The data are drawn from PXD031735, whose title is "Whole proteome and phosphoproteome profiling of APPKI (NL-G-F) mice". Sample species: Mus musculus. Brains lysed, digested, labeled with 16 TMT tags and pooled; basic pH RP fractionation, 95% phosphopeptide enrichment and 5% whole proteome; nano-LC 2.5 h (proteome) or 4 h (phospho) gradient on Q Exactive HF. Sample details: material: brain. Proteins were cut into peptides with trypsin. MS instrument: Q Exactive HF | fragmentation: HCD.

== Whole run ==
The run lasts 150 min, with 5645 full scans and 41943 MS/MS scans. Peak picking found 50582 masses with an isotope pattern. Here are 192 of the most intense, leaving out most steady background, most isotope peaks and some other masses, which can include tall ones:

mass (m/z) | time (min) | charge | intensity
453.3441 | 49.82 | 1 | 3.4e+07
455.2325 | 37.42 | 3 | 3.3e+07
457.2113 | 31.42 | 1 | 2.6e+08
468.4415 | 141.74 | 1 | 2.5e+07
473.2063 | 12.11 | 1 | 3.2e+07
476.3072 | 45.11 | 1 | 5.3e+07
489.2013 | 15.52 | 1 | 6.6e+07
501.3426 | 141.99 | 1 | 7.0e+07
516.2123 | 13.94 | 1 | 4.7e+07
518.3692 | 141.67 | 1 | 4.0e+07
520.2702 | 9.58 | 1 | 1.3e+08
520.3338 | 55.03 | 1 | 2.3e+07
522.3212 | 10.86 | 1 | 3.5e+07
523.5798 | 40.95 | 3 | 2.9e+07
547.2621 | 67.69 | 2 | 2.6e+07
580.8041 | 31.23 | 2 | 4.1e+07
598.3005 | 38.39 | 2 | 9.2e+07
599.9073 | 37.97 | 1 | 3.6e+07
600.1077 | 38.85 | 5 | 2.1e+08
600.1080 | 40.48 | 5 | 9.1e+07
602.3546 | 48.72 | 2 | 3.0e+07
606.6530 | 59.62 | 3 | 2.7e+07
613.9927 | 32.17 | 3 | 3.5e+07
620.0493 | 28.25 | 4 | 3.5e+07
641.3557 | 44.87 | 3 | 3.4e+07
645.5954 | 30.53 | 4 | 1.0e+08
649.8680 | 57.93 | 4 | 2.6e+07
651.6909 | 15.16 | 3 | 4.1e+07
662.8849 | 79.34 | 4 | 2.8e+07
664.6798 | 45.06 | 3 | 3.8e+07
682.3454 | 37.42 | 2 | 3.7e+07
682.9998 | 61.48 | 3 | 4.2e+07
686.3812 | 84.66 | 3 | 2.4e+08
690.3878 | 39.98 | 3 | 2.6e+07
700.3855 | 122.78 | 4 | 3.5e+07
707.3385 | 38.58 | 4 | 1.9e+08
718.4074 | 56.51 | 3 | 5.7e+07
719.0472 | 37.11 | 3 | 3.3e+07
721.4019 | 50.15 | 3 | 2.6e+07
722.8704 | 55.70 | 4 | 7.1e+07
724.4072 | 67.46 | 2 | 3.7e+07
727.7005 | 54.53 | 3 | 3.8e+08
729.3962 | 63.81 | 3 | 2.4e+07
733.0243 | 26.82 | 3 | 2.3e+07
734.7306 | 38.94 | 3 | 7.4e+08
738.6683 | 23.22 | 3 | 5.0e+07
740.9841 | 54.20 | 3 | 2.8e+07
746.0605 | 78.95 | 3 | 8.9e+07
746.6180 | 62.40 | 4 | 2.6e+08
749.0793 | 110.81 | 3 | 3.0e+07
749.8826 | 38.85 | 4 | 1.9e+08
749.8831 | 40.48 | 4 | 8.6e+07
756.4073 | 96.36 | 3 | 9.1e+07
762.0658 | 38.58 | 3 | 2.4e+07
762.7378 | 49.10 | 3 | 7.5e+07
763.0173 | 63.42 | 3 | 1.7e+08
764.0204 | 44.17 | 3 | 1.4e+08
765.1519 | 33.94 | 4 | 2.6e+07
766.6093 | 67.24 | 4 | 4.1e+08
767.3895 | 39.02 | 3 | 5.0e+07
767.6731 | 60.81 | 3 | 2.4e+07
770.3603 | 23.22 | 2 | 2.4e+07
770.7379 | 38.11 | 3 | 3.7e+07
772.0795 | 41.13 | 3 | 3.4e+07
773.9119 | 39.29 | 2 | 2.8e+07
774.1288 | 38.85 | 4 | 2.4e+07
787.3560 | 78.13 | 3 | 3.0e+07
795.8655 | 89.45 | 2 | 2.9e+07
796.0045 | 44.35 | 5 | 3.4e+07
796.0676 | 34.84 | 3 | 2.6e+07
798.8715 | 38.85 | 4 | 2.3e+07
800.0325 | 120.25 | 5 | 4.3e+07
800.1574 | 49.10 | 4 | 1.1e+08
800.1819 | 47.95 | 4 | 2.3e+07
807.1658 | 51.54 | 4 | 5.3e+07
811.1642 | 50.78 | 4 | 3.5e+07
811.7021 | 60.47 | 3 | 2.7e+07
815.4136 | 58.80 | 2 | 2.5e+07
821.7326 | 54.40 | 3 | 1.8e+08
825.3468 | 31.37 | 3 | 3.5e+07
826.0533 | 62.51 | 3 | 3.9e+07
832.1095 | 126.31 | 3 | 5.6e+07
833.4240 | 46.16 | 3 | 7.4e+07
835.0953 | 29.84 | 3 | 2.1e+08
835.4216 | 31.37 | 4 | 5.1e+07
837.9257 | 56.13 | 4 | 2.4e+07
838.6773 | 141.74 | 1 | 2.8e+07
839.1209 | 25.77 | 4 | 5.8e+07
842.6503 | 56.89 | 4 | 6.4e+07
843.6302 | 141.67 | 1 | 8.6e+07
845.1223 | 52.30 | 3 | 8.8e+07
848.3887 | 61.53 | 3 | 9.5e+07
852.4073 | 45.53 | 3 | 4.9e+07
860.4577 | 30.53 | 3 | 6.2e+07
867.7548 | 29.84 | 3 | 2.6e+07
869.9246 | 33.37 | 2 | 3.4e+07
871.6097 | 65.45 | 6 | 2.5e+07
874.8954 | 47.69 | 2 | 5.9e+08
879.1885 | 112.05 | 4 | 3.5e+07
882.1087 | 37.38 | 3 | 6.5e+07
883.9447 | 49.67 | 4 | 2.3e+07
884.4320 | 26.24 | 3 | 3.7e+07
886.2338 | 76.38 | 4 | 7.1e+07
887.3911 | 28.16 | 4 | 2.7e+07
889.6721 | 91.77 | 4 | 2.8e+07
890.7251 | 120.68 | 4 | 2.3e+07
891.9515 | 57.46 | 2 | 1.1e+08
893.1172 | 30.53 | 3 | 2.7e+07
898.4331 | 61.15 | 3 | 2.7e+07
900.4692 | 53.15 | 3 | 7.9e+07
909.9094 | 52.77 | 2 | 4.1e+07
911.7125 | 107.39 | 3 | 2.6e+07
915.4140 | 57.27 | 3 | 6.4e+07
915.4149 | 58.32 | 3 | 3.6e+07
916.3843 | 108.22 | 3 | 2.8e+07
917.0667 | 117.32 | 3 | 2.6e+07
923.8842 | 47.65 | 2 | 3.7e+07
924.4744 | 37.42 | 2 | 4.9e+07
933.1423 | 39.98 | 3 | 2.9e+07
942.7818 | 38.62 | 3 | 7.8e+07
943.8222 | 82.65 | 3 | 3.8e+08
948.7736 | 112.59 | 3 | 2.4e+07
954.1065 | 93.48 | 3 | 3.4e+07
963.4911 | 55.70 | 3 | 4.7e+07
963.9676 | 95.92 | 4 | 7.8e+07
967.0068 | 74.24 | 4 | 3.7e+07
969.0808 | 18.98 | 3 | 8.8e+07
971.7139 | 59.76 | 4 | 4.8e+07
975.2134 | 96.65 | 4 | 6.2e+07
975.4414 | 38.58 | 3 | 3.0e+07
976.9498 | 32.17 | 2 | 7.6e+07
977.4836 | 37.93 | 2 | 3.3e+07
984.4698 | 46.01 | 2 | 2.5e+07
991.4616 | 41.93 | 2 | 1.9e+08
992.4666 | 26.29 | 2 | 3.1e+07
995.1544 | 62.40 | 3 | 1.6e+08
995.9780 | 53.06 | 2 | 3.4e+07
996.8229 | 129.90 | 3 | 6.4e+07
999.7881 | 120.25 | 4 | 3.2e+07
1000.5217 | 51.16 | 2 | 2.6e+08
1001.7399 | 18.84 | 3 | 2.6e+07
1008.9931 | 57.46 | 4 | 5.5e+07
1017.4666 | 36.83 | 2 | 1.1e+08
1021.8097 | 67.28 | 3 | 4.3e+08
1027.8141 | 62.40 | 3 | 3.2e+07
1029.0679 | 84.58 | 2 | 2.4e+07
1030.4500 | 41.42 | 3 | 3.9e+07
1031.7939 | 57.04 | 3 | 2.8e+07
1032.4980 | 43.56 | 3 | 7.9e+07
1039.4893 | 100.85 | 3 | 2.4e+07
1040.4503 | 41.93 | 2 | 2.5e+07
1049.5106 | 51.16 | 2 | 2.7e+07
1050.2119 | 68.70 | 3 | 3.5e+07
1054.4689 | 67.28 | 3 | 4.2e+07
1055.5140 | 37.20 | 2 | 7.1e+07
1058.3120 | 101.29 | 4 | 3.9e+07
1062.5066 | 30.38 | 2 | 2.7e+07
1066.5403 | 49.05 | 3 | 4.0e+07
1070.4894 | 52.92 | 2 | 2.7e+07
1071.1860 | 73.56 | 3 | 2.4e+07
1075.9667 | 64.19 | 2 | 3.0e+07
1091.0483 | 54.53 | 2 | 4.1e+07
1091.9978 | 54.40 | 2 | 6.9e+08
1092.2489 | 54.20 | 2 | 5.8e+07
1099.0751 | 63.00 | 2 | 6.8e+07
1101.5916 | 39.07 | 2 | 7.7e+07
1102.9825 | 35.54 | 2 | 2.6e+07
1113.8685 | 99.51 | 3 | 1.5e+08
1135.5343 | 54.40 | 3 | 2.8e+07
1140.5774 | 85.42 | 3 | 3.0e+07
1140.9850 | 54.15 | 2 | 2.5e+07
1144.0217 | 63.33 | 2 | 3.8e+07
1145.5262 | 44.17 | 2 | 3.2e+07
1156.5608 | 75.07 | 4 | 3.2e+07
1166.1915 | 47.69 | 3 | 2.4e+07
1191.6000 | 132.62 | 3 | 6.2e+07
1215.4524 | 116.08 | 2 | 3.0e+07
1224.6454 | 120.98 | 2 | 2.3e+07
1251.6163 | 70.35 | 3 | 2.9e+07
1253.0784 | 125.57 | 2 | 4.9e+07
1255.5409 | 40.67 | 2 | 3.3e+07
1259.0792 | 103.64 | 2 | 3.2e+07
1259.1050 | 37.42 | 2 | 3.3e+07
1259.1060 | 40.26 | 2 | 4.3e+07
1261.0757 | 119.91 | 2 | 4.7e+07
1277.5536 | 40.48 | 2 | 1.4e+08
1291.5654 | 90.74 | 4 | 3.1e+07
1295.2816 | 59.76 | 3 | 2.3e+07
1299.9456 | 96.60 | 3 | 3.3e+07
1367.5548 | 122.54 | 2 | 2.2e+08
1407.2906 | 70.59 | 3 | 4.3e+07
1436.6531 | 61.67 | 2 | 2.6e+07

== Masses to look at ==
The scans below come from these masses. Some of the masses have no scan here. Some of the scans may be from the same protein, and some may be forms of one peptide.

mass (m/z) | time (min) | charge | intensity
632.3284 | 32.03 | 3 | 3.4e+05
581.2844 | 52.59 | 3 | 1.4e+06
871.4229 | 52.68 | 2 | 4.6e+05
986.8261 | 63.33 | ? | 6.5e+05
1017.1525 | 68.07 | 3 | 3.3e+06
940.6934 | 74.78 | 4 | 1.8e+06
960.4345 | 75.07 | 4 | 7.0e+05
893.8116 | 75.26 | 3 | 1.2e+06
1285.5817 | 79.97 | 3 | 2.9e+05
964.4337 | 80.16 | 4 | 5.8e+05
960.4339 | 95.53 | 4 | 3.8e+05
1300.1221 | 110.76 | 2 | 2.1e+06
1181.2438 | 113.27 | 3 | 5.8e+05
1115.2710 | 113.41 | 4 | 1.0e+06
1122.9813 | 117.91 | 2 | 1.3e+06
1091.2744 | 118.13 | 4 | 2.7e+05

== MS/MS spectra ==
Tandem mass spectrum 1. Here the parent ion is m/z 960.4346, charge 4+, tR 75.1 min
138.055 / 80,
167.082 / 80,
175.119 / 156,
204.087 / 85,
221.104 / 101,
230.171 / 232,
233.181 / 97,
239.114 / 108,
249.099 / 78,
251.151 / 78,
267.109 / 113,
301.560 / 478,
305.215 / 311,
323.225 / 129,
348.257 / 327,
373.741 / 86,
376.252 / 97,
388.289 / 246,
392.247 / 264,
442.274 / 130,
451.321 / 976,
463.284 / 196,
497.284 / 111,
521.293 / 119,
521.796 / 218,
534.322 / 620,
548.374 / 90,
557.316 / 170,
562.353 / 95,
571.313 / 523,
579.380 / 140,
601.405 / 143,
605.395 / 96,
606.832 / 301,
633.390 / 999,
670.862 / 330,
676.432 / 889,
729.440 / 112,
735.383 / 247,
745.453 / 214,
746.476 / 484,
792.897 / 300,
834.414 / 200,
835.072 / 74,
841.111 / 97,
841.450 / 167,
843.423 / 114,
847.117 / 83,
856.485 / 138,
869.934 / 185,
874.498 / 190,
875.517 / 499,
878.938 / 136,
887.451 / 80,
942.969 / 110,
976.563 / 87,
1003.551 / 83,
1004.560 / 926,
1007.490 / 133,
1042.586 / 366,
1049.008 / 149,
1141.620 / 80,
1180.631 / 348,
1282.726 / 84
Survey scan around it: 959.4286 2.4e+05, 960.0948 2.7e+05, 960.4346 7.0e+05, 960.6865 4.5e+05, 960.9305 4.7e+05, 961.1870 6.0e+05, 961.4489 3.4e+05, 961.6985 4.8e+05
Annotation:
ion	m/z
y1	451.321
y2	579.380
y3	676.432
y4	843.423
b1	392.247
b2	463.284
b3	534.322
b4	633.390
b5	746.476
b6	875.517
b7	1004.560
b8	1141.620
b8^2+	571.313
b9^2+	606.832
b10^2+	670.862
b11^2+	735.383
b12^2+	792.897
b14^2+	878.938
b15^2+	942.969
b16^2+	1007.490
y2-NH3	562.353
y4-H3PO4	745.453
y5-H3PO4	874.498
y7-H3PO4	1042.586
y7-H3PO4^2+	521.796
b13-H2O^2+	834.414
b14-H2O^2+	869.934
b17-H3PO4^2+	1049.008
a4	605.395
a7	976.563
int. EH-CO	239.114
int. EH-H2O	249.099
int. HL	251.151
int. EH	267.109
cleaved tag	305.215
Top hit: [TMTpro]-SAAVLEEHAQEDTAQET[Phospho]HLSS[Phospho]PAES[Phospho]PQK[TMTpro]
Confidence in the match: low
Runners-up: [TMTpro]-SAAVLEEHAQEDTAQETHLS[Phospho]S[Phospho]PAES[Phospho]PQK[TMTpro], very low; [TMTpro]-SAAVLEEHAQEDTAQET[Phospho]HLS[Phospho]SPAES[Phospho]PQK[TMTpro], very low; [TMTpro]-SAAVLEEHAQEDT[Phospho]AQETHLSS[Phospho]PAES[Phospho]PQK[TMTpro], very low
Source protein: Ankyrin repeat and sterile alpha motif domain-containing protein 1B (Anks1b, Q8BIZ1)

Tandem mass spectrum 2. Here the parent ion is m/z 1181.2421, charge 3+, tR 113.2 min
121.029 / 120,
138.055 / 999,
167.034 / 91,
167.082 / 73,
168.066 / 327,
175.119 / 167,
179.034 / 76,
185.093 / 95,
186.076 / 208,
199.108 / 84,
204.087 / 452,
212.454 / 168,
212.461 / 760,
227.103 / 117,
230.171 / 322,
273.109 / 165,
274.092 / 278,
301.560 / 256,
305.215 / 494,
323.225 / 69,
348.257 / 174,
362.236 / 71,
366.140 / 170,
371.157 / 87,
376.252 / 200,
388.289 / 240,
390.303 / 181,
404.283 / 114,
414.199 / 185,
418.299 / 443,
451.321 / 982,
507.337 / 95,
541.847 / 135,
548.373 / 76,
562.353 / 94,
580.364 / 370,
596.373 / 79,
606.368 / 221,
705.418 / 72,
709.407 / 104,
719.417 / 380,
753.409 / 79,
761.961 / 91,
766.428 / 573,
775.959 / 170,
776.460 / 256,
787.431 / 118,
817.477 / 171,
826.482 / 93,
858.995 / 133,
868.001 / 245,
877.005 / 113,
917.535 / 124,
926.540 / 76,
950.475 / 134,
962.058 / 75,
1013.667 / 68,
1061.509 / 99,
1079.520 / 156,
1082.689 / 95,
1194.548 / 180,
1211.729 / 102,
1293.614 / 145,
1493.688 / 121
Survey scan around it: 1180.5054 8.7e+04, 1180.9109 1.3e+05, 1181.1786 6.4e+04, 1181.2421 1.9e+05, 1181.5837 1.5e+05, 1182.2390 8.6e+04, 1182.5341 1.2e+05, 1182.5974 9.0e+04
Annotation:
ion	m/z
y1	451.321
y2	580.364
y3	709.407
y4	766.428
b1	418.299
b3	1013.667
b3^2+	507.337
y2-H2O	562.353
y6-H3PO4	950.475
y7-H3PO4	1079.520
y8-H3PO4	1194.548
y9-H3PO4	1293.614
y11-H3PO4	1493.688
b4-H2O	1082.689
b4-H2O^2+	541.847
b5-H2O	1211.729
b5-H2O^2+	606.368
b7-H2O^2+	719.417
b8-H2O^2+	775.959
b9-H3PO4^2+	826.482
b10-H3PO4^2+	877.005
b11-H3PO4^2+	926.540
b12-H3PO4^2+	962.058
a1	390.303
int. EP-CO	199.108
int. EP	227.103
int. YK[TMTpro]	596.373
cleaved tag	305.215
b8-H2O^2+ isotope	776.460
Top hit: [TMTpro]-LYK[TMTpro]SEPELT[Phospho]TVAEVDES[Phospho]N[Deamidated]GEEK[TMTpro] at M+1
Confidence in the match: high
Source protein: Pleckstrin homology domain containing, family A member 5 (Plekha5, E9Q6H8)

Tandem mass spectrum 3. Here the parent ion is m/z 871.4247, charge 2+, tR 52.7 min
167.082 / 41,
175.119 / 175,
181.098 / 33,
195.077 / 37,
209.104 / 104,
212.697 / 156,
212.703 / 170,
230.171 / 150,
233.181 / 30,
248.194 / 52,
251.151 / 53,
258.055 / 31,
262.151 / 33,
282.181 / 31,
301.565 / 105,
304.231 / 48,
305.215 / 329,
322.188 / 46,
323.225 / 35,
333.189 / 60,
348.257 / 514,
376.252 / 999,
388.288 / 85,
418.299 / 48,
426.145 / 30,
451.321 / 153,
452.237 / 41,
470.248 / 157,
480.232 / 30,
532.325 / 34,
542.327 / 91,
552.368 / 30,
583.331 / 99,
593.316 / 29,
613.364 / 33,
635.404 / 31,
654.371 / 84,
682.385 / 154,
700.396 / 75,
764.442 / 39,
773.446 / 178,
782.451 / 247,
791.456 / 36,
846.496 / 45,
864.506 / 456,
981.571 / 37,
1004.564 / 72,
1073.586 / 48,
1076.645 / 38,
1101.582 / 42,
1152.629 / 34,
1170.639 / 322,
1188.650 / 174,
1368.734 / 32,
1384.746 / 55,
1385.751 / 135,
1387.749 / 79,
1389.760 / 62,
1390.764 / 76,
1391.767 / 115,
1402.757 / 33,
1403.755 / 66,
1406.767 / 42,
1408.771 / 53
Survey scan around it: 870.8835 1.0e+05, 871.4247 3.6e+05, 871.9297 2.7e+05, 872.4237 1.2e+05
Annotation:
ion	m/z
y1	175.119
y2	262.151
y3	333.189
y4	470.248
y5	583.331
y6	654.371
y8	864.506
b1	376.252
y4-H2O	452.237
y8-H2O	846.496
y10-H3PO4	1004.564
b3-H3PO4	542.327
b4-H3PO4	613.364
a1	348.257
int. HA	209.104
int. IH	251.151
int. PLA	282.181
int. AIH	322.188
int. PLAIH	532.325
cleaved tag	305.215
Top hit: [TMTpro]-APS[Phospho]AS[Phospho]PLAIHASR
Confidence in the match: very high
Source protein: MICAL-like protein 1 (Micall1, Q8BGT6)

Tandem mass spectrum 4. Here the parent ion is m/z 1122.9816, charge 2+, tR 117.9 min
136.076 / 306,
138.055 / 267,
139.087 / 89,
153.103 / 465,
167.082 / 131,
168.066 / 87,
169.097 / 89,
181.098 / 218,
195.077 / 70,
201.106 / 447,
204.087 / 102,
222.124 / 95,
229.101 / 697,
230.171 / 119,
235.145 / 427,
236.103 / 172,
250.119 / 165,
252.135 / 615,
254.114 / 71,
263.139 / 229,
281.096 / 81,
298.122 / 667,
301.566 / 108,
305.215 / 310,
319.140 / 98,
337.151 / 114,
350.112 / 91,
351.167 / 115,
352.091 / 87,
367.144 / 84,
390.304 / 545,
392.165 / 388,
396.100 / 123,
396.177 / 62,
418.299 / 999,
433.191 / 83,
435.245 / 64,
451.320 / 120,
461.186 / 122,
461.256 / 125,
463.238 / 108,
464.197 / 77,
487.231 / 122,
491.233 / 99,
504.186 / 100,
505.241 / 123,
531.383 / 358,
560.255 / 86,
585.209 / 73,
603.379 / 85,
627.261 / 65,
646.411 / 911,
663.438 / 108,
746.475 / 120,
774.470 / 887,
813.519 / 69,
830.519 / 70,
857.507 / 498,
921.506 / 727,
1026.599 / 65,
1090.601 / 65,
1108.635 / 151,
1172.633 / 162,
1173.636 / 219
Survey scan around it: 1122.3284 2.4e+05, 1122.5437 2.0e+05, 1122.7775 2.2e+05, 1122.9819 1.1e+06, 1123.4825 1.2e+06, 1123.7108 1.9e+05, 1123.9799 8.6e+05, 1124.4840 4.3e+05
Annotation:
ion	m/z
y3	396.177
b1	418.299
b2	531.383
b3	646.411
b4	774.470
b5	921.506
b5-CH4SO	857.507
b8-H3PO4	1172.633
a1	390.304
a4	746.475
int. PAT[Phospho]	350.112
int. PSS[Phospho]	352.091
int. PMY	392.165
int. S[Phospho]PM	396.100
int. PMYV	491.233
imm Y	136.076
cleaved tag	305.215
b8-H3PO4 isotope	1173.636
Top hit: [TMTpro]-ILDQM[Oxidation]PAT[Phospho]PSS[Phospho]PMYVD
Confidence in the match: moderate
Runners-up: [TMTpro]-ILDQM[Oxidation]PATPS[Phospho]S[Phospho]PMYVD, very low; [TMTpro]-ILDQM[Oxidation]PAT[Phospho]PS[Phospho]SPMYVD, very low
Source protein: Dual specificity mitogen-activated protein kinase kinase 4 (Map2k4, P47809)

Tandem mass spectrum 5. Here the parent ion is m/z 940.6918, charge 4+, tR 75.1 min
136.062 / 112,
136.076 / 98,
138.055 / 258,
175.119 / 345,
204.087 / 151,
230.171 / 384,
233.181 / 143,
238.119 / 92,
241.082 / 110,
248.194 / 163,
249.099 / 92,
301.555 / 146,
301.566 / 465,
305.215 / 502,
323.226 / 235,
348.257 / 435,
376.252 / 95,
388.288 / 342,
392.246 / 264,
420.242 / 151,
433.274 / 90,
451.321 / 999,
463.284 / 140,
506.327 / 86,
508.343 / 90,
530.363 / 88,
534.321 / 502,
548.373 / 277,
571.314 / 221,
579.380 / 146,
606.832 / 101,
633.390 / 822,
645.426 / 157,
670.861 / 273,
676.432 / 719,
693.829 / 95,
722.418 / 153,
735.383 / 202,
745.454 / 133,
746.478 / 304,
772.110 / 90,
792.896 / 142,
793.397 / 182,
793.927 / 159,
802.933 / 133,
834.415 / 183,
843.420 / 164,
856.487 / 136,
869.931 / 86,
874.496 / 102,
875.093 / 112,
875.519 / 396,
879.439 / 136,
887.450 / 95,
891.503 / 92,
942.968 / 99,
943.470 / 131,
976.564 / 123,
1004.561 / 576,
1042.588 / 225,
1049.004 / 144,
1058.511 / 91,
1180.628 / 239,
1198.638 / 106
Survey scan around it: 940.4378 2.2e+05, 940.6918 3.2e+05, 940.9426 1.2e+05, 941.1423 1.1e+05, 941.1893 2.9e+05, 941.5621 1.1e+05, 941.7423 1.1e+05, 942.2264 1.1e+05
Annotation:
ion	m/z
y1	451.321
y2	579.380
y3	676.432
b1	392.246
b2	463.284
b3	534.321
b4	633.390
b5	746.478
b6	875.519
b7	1004.561
b8^2+	571.314
b9^2+	606.832
b10^2+	670.861
b11^2+	735.383
b12^2+	792.896
y4-H3PO4	745.454
y5-H3PO4	874.496
y7-H3PO4	1042.588
b13-H3PO4^2+	834.415
b14-H3PO4^2+	869.931
b17-H3PO4^2+	1049.004
a3	506.327
a7	976.564
cleaved tag	305.215
b12^2+ isotope	793.397
Top hit: [TMTpro]-SAAVLEEHAQEDT[Phospho]AQETHLSSPAES[Phospho]PQK[TMTpro] at M+1
Confidence in the match: low
Runners-up: [TMTpro]-SAAVLEEHAQEDTAQETHLSS[Phospho]PAES[Phospho]PQK[TMTpro] at M+1, very low; [TMTpro]-SAAVLEEHAQEDTAQET[Phospho]HLSSPAES[Phospho]PQK[TMTpro] at M+1, very low; [TMTpro]-SAAVLEEHAQEDTAQETHLS[Phospho]SPAES[Phospho]PQK[TMTpro] at M+1, very low
Source protein: Ankyrin repeat and sterile alpha motif domain-containing protein 1B (Anks1b, Q8BIZ1)

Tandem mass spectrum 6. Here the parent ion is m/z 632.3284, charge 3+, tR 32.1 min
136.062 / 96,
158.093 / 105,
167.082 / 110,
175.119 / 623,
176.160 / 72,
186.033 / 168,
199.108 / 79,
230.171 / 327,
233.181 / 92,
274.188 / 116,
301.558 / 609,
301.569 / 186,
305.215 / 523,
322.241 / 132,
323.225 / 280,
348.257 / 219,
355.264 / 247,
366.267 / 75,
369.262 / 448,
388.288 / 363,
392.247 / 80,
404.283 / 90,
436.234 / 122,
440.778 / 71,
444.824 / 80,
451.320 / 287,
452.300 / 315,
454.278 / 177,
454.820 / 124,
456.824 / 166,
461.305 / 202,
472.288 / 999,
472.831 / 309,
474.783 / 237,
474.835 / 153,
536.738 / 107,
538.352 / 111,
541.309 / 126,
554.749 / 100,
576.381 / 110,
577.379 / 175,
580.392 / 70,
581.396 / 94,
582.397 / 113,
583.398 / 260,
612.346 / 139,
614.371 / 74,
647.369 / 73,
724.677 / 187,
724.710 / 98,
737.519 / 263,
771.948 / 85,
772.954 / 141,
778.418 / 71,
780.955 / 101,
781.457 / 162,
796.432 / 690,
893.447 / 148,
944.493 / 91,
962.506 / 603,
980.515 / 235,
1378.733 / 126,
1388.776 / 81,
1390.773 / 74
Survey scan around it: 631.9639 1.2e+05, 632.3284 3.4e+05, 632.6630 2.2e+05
Annotation:
ion	m/z
y1	175.119
y2	274.188
y4	472.288
b1	737.519
b1^2+	369.262
y1-NH3	158.093
y4-H2O	454.278
y5-H3PO4	541.309
y6-H3PO4	612.346
y8-H3PO4	796.432
b3-H3PO4^2+	452.300
cleaved tag	305.215
Top hit: [TMTpro]-K[TMTpro]PS[Phospho]PSAS[Phospho]PTVR
Confidence in the match: very high
Source protein: MICAL-like protein 1 (Micall1, Q8BGT6)

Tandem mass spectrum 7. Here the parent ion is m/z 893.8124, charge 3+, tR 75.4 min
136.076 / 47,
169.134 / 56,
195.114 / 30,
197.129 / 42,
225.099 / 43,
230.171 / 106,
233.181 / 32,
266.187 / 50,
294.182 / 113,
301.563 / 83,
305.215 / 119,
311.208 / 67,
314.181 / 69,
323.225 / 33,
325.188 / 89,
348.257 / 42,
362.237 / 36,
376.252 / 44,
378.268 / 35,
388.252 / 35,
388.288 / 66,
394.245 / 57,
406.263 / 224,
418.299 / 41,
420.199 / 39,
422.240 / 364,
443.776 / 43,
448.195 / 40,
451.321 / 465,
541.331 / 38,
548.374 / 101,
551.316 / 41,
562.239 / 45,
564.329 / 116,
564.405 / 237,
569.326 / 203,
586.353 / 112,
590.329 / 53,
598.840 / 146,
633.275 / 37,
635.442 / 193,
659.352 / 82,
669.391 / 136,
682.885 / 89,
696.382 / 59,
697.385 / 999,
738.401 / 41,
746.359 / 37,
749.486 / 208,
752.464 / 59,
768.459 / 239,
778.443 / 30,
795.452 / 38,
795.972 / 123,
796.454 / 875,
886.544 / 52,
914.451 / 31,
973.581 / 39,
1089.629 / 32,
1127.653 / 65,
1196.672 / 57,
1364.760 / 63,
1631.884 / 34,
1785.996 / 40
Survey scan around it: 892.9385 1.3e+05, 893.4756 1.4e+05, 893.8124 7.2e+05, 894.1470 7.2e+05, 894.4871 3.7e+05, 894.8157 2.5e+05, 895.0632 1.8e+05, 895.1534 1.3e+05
Annotation:
ion	m/z
y1	451.321
y2	564.405
y3	635.442
y4	749.486
y5	886.544
y5^2+	443.776
y6	973.581
y8	1127.653
y8^2+	564.329
b1	406.263
b2	569.326
b3	697.385
b4	796.454
b7	1089.629
y9-H3PO4	1196.672
y9-H3PO4^2+	598.840
y11-H3PO4	1364.760
y11-H3PO4^2+	682.885
y15-H3PO4	1785.996
b2-H2O	551.316
b4-H2O	778.443
a1	378.268
a2	541.331
a3	669.391
a4	768.459
int. VP-CO	169.134
int. PP	195.114
int. VP	197.129
int. SH	225.099
int. VPP	294.182
int. QVP	325.188
int. QVPP	422.240
int. PPVQPA	590.329
imm Y	136.076
cleaved tag	305.215
Top hit: [TMTpro]-TYQVPPVQPAS[Phospho]PGSHNALK[TMTpro]
Confidence in the match: very high
Source protein: WD repeat-containing protein 7 (Wdr7, Q920I9)

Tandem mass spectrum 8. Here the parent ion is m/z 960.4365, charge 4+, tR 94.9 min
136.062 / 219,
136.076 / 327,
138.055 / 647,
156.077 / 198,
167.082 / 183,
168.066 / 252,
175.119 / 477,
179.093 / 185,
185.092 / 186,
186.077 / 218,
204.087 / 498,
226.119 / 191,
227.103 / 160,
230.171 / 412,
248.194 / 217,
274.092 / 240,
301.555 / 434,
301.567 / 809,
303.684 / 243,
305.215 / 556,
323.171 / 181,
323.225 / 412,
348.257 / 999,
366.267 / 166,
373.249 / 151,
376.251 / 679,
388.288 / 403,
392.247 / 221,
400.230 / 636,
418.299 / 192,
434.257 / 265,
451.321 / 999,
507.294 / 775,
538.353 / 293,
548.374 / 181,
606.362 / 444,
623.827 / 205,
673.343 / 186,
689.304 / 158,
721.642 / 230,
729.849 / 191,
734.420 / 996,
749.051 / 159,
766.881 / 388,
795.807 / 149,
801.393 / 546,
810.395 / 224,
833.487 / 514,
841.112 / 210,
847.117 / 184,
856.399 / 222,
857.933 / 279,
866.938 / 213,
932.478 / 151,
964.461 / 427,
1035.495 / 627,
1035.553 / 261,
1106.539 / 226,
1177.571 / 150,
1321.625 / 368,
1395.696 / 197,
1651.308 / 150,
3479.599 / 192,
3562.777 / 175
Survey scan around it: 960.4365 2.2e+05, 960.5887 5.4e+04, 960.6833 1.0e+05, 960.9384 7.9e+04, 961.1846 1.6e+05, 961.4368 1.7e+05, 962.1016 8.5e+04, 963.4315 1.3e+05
Annotation:
ion	m/z
y1	175.119
y3	400.230
b1	376.251
b2	507.294
b3	606.362
b4	734.420
b5	833.487
b7	1035.553
b10	1395.696
b11^2+	766.881
b12^2+	810.395
b13^2+	866.938
y6-H3PO4	673.343
y8-H3PO4	964.461
y9-H3PO4	1035.495
y10-H3PO4	1106.539
y11-H3PO4	1177.571
y13-H3PO4	1321.625
y14-H3PO4^2+	729.849
b13-H2O^2+	857.933
a1	348.257
int. PS-H2O	167.082
int. PS	185.092
int. PQ	226.119
imm Y	136.076
cleaved tag	305.215
Top hit: [TMTpro]-AMVQVSDQTMHSIPTS[Phospho]PSHGSAAAYQGFS[Phospho]PQR at M+1
Confidence in the match: moderate
Runners-up: [TMTpro]-AMVQVSDQTMHSIPTSPS[Phospho]HGSAAAYQGFS[Phospho]PQR at M+1, very low; [TMTpro]-AMVQVSDQTMHSIPT[Phospho]SPSHGSAAAYQGFS[Phospho]PQR at M+1, very low
Source protein: Pleckstrin homology domain containing, family A member 5 (Plekha5, E9Q6H8)

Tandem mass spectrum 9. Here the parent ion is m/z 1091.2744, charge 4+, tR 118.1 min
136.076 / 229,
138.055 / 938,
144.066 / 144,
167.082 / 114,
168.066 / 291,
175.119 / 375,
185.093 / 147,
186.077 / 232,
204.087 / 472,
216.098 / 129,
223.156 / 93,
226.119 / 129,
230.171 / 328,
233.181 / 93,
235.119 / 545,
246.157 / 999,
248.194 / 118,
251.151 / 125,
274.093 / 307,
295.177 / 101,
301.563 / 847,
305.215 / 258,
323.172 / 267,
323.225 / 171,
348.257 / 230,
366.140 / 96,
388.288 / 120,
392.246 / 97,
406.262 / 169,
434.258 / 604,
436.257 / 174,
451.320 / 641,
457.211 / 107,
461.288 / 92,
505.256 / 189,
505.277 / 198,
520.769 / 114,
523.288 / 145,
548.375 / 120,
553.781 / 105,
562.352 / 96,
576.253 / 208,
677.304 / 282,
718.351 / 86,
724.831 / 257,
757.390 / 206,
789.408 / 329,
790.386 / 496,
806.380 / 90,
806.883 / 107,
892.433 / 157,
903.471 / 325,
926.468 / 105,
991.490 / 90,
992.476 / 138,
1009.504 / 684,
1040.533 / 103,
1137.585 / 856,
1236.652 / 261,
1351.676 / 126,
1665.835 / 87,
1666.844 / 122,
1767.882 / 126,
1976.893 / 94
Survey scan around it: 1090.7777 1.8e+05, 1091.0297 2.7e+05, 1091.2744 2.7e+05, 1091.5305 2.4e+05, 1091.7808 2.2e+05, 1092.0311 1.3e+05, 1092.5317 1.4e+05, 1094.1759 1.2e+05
Annotation:
ion	m/z
y1	175.119
y2	246.157
y6	677.304
y7	790.386
y8	903.471
y9	1040.533
y9^2+	520.769
y10	1137.585
y11	1236.652
y12	1351.676
y16	1665.835
b1	434.258
b5	789.408
b6	926.468
b7-H3PO4	1009.504
b7-H3PO4^2+	505.256
b8-H3PO4^2+	553.781
b12-H2O^2+	806.380
a1	406.262
int. PS-H2O	167.082
int. PS	185.093
int. SQ	216.098
int. HI-CO	223.156
int. PQ	226.119
int. PH	235.119
int. HI	251.151
int. PPQ	323.172
int. PPQL	436.257
int. PHII	461.288
int. PPQLS	523.288
imm Y	136.076
cleaved tag	305.215
b12-H2O^2+ isotope	806.883
y16 isotope	1666.844
Top hit: [TMTpro]-EPSGNHT[Phospho]PPQLSPSLSQSTYTTGGSLDVPHIIMQGDAR at M+2
Confidence in the match: high
Source protein: Ankyrin repeat and sterile alpha motif domain-containing protein 1B (Anks1b, Q8BIZ1)

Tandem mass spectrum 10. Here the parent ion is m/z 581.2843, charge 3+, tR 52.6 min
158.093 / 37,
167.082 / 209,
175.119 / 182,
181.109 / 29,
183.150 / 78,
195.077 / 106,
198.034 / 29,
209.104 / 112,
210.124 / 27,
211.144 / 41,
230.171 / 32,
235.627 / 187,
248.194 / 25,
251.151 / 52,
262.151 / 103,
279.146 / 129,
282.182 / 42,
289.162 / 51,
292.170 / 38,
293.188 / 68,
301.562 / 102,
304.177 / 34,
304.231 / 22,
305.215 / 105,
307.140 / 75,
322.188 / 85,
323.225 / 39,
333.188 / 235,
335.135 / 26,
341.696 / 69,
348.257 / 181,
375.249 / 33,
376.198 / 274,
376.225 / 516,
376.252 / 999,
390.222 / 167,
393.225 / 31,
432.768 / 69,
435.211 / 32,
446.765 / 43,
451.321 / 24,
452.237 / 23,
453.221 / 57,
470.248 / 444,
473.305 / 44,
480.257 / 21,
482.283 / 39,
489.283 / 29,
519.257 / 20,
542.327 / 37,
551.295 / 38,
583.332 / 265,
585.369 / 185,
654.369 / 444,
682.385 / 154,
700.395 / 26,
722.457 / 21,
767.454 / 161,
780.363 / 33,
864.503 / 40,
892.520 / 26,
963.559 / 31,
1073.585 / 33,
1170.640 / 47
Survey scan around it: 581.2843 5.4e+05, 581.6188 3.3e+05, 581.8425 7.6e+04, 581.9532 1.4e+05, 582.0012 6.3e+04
The same neutral mass as scan 3, at another charge and at about the same time. Recurring here: scan 3's b1, y1, y2, y3, y4, y5, y6 and y8.
Annotation:
ion	m/z
y1	175.119
y2	262.151
y3	333.188
y4	470.248
y4^2+	235.627
y5	583.332
y5^2+	292.170
y6	654.369
y7	767.454
y8	864.503
b1	376.252
b2	473.305
y1-NH3	158.093
y4-H2O	452.237
y4-NH3	453.221
b3-H3PO4	542.327
b5-H3PO4	780.363
a1	348.257
int. HA-CO	181.109
int. PL-CO	183.150
int. HA	209.104
int. PL	211.144
int. IH	251.151
int. PLA	282.182
int. AIH	322.188
int. AIHA	393.225
cleaved tag	305.215
Top hit: [TMTpro]-APS[Phospho]AS[Phospho]PLAIHASR
Confidence in the match: very high
Source protein: MICAL-like protein 1 (Micall1, Q8BGT6)

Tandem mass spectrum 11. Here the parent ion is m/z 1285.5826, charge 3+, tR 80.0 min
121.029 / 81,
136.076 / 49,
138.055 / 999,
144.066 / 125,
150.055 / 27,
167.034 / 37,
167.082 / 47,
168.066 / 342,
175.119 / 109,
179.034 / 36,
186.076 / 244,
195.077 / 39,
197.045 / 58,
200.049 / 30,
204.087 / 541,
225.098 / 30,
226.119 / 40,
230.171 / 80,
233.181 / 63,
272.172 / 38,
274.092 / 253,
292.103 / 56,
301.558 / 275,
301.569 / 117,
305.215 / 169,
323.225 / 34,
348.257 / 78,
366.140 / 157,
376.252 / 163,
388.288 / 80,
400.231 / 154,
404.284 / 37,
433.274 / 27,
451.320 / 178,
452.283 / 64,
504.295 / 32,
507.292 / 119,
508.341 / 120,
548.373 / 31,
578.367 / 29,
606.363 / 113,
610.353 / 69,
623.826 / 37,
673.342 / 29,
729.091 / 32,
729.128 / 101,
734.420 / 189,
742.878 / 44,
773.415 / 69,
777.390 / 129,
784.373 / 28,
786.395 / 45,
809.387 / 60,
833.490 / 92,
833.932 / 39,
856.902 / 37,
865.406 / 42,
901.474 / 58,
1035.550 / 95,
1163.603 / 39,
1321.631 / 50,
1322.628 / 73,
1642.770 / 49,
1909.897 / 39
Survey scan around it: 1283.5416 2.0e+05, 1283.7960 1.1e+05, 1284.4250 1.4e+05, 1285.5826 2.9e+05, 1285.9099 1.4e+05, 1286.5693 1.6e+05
Annotation:
ion	m/z
y1	175.119
y3	400.231
b1	376.252
b2	507.292
b3	606.363
b4	734.420
b5	833.490
b7	1035.550
b8	1163.603
y6-H3PO4	673.342
y13-H3PO4	1321.631
y16-H3PO4	1642.770
y17-H3PO4^2+	865.406
b12-H3PO4^2+	809.387
a1	348.257
a3	578.367
imm Y	136.076
cleaved tag	305.215
y13-H3PO4 isotope	1322.628
Top hit: [TMTpro]-AMVQVSDQT[Phospho]M[Oxidation]HSIPTSPSHGSAAAYQGFS[Phospho]PQR at M+1
Confidence in the match: low
Runners-up: [TMTpro]-AMVQVSDQTM[Oxidation]HS[Phospho]IPTSPSHGSAAAYQGFS[Phospho]PQR at M+1, very low
Source protein: Pleckstrin homology domain containing, family A member 5 (Plekha5, E9Q6H8)

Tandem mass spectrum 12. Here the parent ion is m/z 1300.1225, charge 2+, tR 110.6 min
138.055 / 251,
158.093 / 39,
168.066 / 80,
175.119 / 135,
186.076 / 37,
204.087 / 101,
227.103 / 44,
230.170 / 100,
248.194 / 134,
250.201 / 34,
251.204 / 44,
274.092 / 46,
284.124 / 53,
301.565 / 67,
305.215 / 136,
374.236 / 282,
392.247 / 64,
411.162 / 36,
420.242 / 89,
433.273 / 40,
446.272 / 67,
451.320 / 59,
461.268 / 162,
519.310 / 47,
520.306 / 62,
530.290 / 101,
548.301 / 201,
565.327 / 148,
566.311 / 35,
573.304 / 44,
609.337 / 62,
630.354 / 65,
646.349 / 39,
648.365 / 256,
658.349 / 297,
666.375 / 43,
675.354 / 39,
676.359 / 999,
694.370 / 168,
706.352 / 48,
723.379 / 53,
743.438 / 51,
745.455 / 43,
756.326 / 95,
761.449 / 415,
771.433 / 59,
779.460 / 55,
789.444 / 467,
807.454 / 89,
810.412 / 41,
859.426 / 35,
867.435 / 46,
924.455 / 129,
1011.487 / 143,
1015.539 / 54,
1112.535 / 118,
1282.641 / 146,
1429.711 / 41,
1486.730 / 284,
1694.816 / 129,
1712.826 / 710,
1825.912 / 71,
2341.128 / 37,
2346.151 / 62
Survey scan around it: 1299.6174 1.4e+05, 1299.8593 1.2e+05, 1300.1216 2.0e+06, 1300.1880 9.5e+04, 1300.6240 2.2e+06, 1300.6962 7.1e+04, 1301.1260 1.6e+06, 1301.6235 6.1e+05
Annotation:
ion	m/z
y1	175.119
y4	446.272
y5	609.337
y6	723.379
y7	810.412
y8	867.435
y9	924.455
y10	1011.487
y11	1112.535
y13	1282.641
y14	1429.711
y15	1486.730
y17	1712.826
y18	1825.912
b1	392.247
y1-NH3	158.093
y6-NH3	706.352
y17-H2O	1694.816
b2-H3PO4	461.268
b3-H3PO4	548.301
b4-H3PO4	676.359
b4-H2O	756.326
b5-H3PO4	789.444
b7-H3PO4	1015.539
int. PE	227.103
int. PEG	284.124
cleaved tag	305.215
Top hit: [TMTpro]-SS[Phospho]SQIPEGFGLTSGGSNYSLAR
Confidence in the match: moderate
Runners-up: [TMTpro]-S[Phospho]SSQIPEGFGLTSGGSNYSLAR, very low; [TMTpro]-SSS[Phospho]QIPEGFGLTSGGSNYSLAR, very low
Source protein: WD repeat-containing protein 7 (Wdr7, Q920I9)

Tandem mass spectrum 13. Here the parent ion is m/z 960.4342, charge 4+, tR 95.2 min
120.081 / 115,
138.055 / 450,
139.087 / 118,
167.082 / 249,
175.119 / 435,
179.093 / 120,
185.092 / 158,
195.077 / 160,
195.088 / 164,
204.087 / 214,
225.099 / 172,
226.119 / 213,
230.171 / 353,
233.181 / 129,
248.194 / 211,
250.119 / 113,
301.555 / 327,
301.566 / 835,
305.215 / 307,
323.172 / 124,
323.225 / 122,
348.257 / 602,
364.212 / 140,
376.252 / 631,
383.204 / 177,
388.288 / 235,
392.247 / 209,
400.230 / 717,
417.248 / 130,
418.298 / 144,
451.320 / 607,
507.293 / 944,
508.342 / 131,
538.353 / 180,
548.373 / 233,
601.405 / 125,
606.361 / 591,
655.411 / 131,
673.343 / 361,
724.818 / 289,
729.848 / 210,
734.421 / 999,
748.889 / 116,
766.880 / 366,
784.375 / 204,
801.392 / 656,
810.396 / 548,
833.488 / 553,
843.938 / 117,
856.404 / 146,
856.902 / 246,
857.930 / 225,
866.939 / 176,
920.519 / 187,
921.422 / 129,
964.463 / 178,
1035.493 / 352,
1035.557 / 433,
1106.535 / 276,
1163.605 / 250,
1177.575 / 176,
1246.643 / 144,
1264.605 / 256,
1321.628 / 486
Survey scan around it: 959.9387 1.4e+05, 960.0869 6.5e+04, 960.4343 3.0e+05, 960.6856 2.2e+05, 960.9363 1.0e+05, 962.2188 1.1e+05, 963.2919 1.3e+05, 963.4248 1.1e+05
Annotation:
ion	m/z
y1	175.119
y3	400.230
b1	376.252
b2	507.293
b3	606.361
b4	734.421
b5	833.488
b6	920.519
b7	1035.557
b8	1163.605
b11^2+	766.880
b12^2+	810.396
b13^2+	866.939
y3-NH3	383.204
y6-H3PO4	673.343
y8-H3PO4	964.463
y9-H3PO4	1035.493
y10-H3PO4	1106.535
y11-H3PO4	1177.575
y12-H3PO4	1264.605
y13-H3PO4	1321.628
y14-H3PO4^2+	729.848
b9-H2O	1246.643
b13-H2O^2+	857.930
a1	348.257
int. PS-H2O	167.082
int. PS	185.092
int. HG	195.088
int. HS	225.099
int. PQ	226.119
imm F	120.081
cleaved tag	305.215
Top hit: [TMTpro]-AMVQVSDQTMHSIPTS[Phospho]PSHGSAAAYQGFS[Phospho]PQR at M+1
Confidence in the match: moderate
Runners-up: [TMTpro]-AMVQVSDQTMHSIPTSPS[Phospho]HGSAAAYQGFS[Phospho]PQR at M+1, very low; [TMTpro]-AMVQVSDQTMHSIPT[Phospho]SPSHGSAAAYQGFS[Phospho]PQR at M+1, very low
Source protein: Pleckstrin homology domain containing, family A member 5 (Plekha5, E9Q6H8)

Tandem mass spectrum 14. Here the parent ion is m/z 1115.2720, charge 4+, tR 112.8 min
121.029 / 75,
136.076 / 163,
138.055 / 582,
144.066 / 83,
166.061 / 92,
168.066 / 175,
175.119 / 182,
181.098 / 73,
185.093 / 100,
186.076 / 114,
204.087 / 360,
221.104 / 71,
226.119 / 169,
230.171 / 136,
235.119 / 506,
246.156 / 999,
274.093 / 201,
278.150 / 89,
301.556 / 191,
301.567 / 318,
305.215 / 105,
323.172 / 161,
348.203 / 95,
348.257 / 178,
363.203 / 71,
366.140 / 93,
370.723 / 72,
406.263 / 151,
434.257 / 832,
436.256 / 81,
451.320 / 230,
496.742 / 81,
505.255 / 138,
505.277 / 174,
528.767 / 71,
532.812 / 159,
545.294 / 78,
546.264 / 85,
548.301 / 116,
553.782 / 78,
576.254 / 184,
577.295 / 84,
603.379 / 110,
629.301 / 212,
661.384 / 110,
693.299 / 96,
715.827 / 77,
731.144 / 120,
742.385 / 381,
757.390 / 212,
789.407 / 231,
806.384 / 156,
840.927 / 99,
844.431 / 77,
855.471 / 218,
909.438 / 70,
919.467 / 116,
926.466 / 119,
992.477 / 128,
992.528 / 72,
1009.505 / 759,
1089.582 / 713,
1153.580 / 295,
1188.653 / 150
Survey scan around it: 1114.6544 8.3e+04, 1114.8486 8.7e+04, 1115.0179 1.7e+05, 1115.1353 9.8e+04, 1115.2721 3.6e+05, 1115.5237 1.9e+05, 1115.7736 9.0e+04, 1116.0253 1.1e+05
Annotation:
ion	m/z
y1	175.119
y2	246.156
y3^2+	181.098
y5	546.264
y6	693.299
y7	806.384
y8	919.467
y9^2+	528.767
y10	1153.580
y10^2+	577.295
b1	434.257
b5	789.407
b6	926.466
y6-CH4SO	629.301
y7-CH4SO	742.385
y8-CH4SO	855.471
y9-CH4SO	992.528
y10-CH4SO	1089.582
y10-CH4SO^2+	545.294
y11-CH4SO	1188.653
b6-NH3	909.438
b7-H3PO4	1009.505
b7-H3PO4^2+	505.255
b8-H3PO4^2+	553.782
a1	406.263
int. PPQ	323.172
int. PHI	348.203
int. PPQL	436.256
imm Y	136.076
cleaved tag	305.215
Top hit: [TMTpro]-EPSGNHT[Phospho]PPQLS[Phospho]PSLSQSTYTTGGSLDVPHIIM[Oxidation]QGDAR at M+2
Confidence in the match: low
Runners-up: [TMTpro]-EPSGNHT[Phospho]PPQLSPSLSQSTYTTGGS[Phospho]LDVPHIIM[Oxidation]QGDAR at M+2, very low; [TMTpro]-EPSGNHT[Phospho]PPQLSPSLSQS[Phospho]TYTTGGSLDVPHIIM[Oxidation]QGDAR at M+2, very low; [TMTpro]-EPSGNHT[Phospho]PPQLSPSLS[Phospho]QSTYTTGGSLDVPHIIM[Oxidation]QGDAR at M+2, very low
Source protein: Ankyrin repeat and sterile alpha motif domain-containing protein 1B (Anks1b, Q8BIZ1), if the peptide is right

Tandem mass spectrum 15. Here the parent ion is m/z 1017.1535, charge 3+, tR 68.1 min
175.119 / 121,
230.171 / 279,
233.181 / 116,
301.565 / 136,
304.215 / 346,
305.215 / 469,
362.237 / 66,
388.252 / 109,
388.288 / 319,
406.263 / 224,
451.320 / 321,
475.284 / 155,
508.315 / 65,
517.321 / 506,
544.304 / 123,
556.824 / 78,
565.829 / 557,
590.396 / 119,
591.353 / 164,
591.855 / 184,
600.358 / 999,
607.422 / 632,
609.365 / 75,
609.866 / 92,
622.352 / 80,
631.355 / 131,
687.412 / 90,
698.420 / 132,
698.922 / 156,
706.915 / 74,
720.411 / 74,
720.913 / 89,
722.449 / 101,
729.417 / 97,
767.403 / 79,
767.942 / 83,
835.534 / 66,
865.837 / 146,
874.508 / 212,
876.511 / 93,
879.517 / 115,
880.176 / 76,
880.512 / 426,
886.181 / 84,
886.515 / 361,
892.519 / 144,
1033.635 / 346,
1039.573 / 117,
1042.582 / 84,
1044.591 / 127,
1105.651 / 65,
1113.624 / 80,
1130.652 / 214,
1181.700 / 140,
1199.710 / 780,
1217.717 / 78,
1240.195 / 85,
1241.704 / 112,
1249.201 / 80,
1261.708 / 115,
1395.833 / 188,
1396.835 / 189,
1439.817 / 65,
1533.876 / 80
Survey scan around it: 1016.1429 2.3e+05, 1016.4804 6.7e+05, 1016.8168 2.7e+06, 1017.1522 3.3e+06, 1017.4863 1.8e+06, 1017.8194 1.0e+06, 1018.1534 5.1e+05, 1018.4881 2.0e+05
Annotation: none made
Top hit: none found

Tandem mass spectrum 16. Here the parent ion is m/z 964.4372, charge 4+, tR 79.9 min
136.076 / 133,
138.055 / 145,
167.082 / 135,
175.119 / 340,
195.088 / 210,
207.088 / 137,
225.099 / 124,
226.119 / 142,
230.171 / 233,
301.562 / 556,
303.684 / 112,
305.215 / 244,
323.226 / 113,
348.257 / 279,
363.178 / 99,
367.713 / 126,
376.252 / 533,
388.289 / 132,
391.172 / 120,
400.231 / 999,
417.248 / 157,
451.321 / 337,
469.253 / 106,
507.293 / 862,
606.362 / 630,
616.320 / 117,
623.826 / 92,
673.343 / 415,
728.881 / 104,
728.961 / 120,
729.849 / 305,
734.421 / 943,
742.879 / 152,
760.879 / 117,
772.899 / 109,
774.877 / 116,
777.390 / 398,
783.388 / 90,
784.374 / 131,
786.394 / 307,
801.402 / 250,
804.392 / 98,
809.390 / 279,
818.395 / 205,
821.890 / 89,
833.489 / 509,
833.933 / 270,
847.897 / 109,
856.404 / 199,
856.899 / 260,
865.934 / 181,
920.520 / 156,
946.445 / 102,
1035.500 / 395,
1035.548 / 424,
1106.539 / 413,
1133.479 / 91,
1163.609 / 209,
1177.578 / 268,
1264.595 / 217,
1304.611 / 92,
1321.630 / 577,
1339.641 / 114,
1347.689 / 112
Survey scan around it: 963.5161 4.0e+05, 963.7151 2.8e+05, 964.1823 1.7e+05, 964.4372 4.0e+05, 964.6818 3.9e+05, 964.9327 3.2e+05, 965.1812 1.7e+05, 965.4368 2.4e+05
Annotation:
ion	m/z
y1	175.119
y3	400.231
y9	1133.479
b1	376.252
b2	507.293
b3	606.362
b4	734.421
b5	833.489
b6	920.520
b7	1035.548
b8	1163.609
b11^2+	774.877
b12^2+	818.395
y4-H3PO4	469.253
y5-H3PO4	616.320
y6-H3PO4	673.343
y7-H3PO4	801.402
y9-H3PO4	1035.500
y10-H3PO4	1106.539
y11-H3PO4	1177.578
y13-H3PO4	1321.630
y14-H3PO4^2+	729.849
y16-H3PO4^2+	821.890
b10-CH4SO	1347.689
b12-H2O^2+	809.390
b13-H2O^2+	865.934
a1	348.257
int. HG	195.088
int. HS-H2O	207.088
int. HS	225.099
int. PQ	226.119
imm Y	136.076
cleaved tag	305.215
Top hit: [TMTpro]-AMVQVSDQTM[Oxidation]HSIPTS[Phospho]PSHGSAAAYQGFS[Phospho]PQR at M+1
Confidence in the match: low
Runners-up: [TMTpro]-AMVQVSDQTM[Oxidation]HS[Phospho]IPTSPSHGSAAAYQGFS[Phospho]PQR at M+1, very low; [TMTpro]-AMVQVSDQT[Phospho]M[Oxidation]HSIPTSPSHGSAAAYQGFS[Phospho]PQR at M+1, very low; [TMTpro]-AMVQVSDQTM[Oxidation]HSIPT[Phospho]SPSHGSAAAYQGFS[Phospho]PQR at M+1, very low
Source protein: Pleckstrin homology domain containing, family A member 5 (Plekha5, E9Q6H8)

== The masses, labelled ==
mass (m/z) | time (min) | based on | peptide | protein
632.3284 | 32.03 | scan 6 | [TMTpro]-K[TMTpro]PS[Phospho]PSAS[Phospho]PTVR | Micall1
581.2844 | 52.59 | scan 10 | [TMTpro]-APS[Phospho]AS[Phospho]PLAIHASR | Micall1
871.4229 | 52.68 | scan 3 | [TMTpro]-APS[Phospho]AS[Phospho]PLAIHASR | Micall1
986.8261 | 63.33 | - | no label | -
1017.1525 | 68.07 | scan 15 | no label | -
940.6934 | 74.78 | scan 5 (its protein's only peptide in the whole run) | [TMTpro]-SAAVLEEHAQEDT[Phospho]AQETHLSSPAES[Phospho]PQK[TMTpro] at M+1 (site uncertain) | Anks1b (rests on one peptide)
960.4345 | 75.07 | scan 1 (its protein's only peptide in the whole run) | [TMTpro]-SAAVLEEHAQEDTAQET[Phospho]HLSS[Phospho]PAES[Phospho]PQK[TMTpro] (site uncertain) | Anks1b (rests on one peptide)
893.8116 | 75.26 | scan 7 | [TMTpro]-TYQVPPVQPAS[Phospho]PGSHNALK[TMTpro] | Wdr7
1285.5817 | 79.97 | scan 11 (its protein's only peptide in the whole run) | [TMTpro]-AMVQVSDQT[Phospho]M[Oxidation]HSIPTSPSHGSAAAYQGFS[Phospho]PQR at M+1 (site uncertain) | Plekha5 (rests on one peptide)
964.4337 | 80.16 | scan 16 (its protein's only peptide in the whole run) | [TMTpro]-AMVQVSDQTM[Oxidation]HSIPTS[Phospho]PSHGSAAAYQGFS[Phospho]PQR at M+1 (site uncertain) | Plekha5 (rests on one peptide)
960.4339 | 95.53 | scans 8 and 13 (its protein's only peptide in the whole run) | [TMTpro]-AMVQVSDQTMHSIPTS[Phospho]PSHGSAAAYQGFS[Phospho]PQR at M+1 (site uncertain) | Plekha5 (rests on one peptide)
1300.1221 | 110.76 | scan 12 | [TMTpro]-SS[Phospho]SQIPEGFGLTSGGSNYSLAR (site uncertain) | Wdr7
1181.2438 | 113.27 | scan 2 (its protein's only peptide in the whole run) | [TMTpro]-LYK[TMTpro]SEPELT[Phospho]TVAEVDES[Phospho]N[Deamidated]GEEK[TMTpro] at M+1 | Plekha5 (rests on one peptide)
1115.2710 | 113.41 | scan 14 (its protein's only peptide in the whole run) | [TMTpro]-EPSGNHT[Phospho]PPQLS[Phospho]PSLSQSTYTTGGSLDVPHIIM[Oxidation]QGDAR at M+2 (only a guess) | Anks1b, if the peptide is right (rests on one peptide)
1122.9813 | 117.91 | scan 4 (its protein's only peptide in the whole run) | [TMTpro]-ILDQM[Oxidation]PAT[Phospho]PSS[Phospho]PMYVD (site uncertain) | Map2k4 (rests on one peptide)
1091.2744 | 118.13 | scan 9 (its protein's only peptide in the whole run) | [TMTpro]-EPSGNHT[Phospho]PPQLSPSLSQSTYTTGGSLDVPHIIMQGDAR at M+2 | Anks1b (rests on one peptide)

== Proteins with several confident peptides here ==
- Scans 1, 5 and 9: 2 peptides of Ankyrin repeat and sterile alpha motif domain-containing protein 1B (Anks1b, Q8BIZ1). These scans cover residues 291-318 and 962-999 of its 1259 residues. Scan 14 may belong here too.
- Scans 2, 8, 11, 13 and 16: 2 peptides of Pleckstrin homology domain containing, family A member 5 (Plekha5, E9Q6H8). These scans cover residues 535-566 and 972-993 of its 1269 residues.
- Scans 3, 6 and 10: 2 peptides of MICAL-like protein 1 (Micall1, Q8BGT6). These scans cover residues 492-504 and 645-655 of its 870 residues.
- Scans 7 and 12: 2 peptides of WD repeat-containing protein 7 (Wdr7, Q920I9). These scans cover residues 1151-1172 and 1445-1463 of its 1489 residues.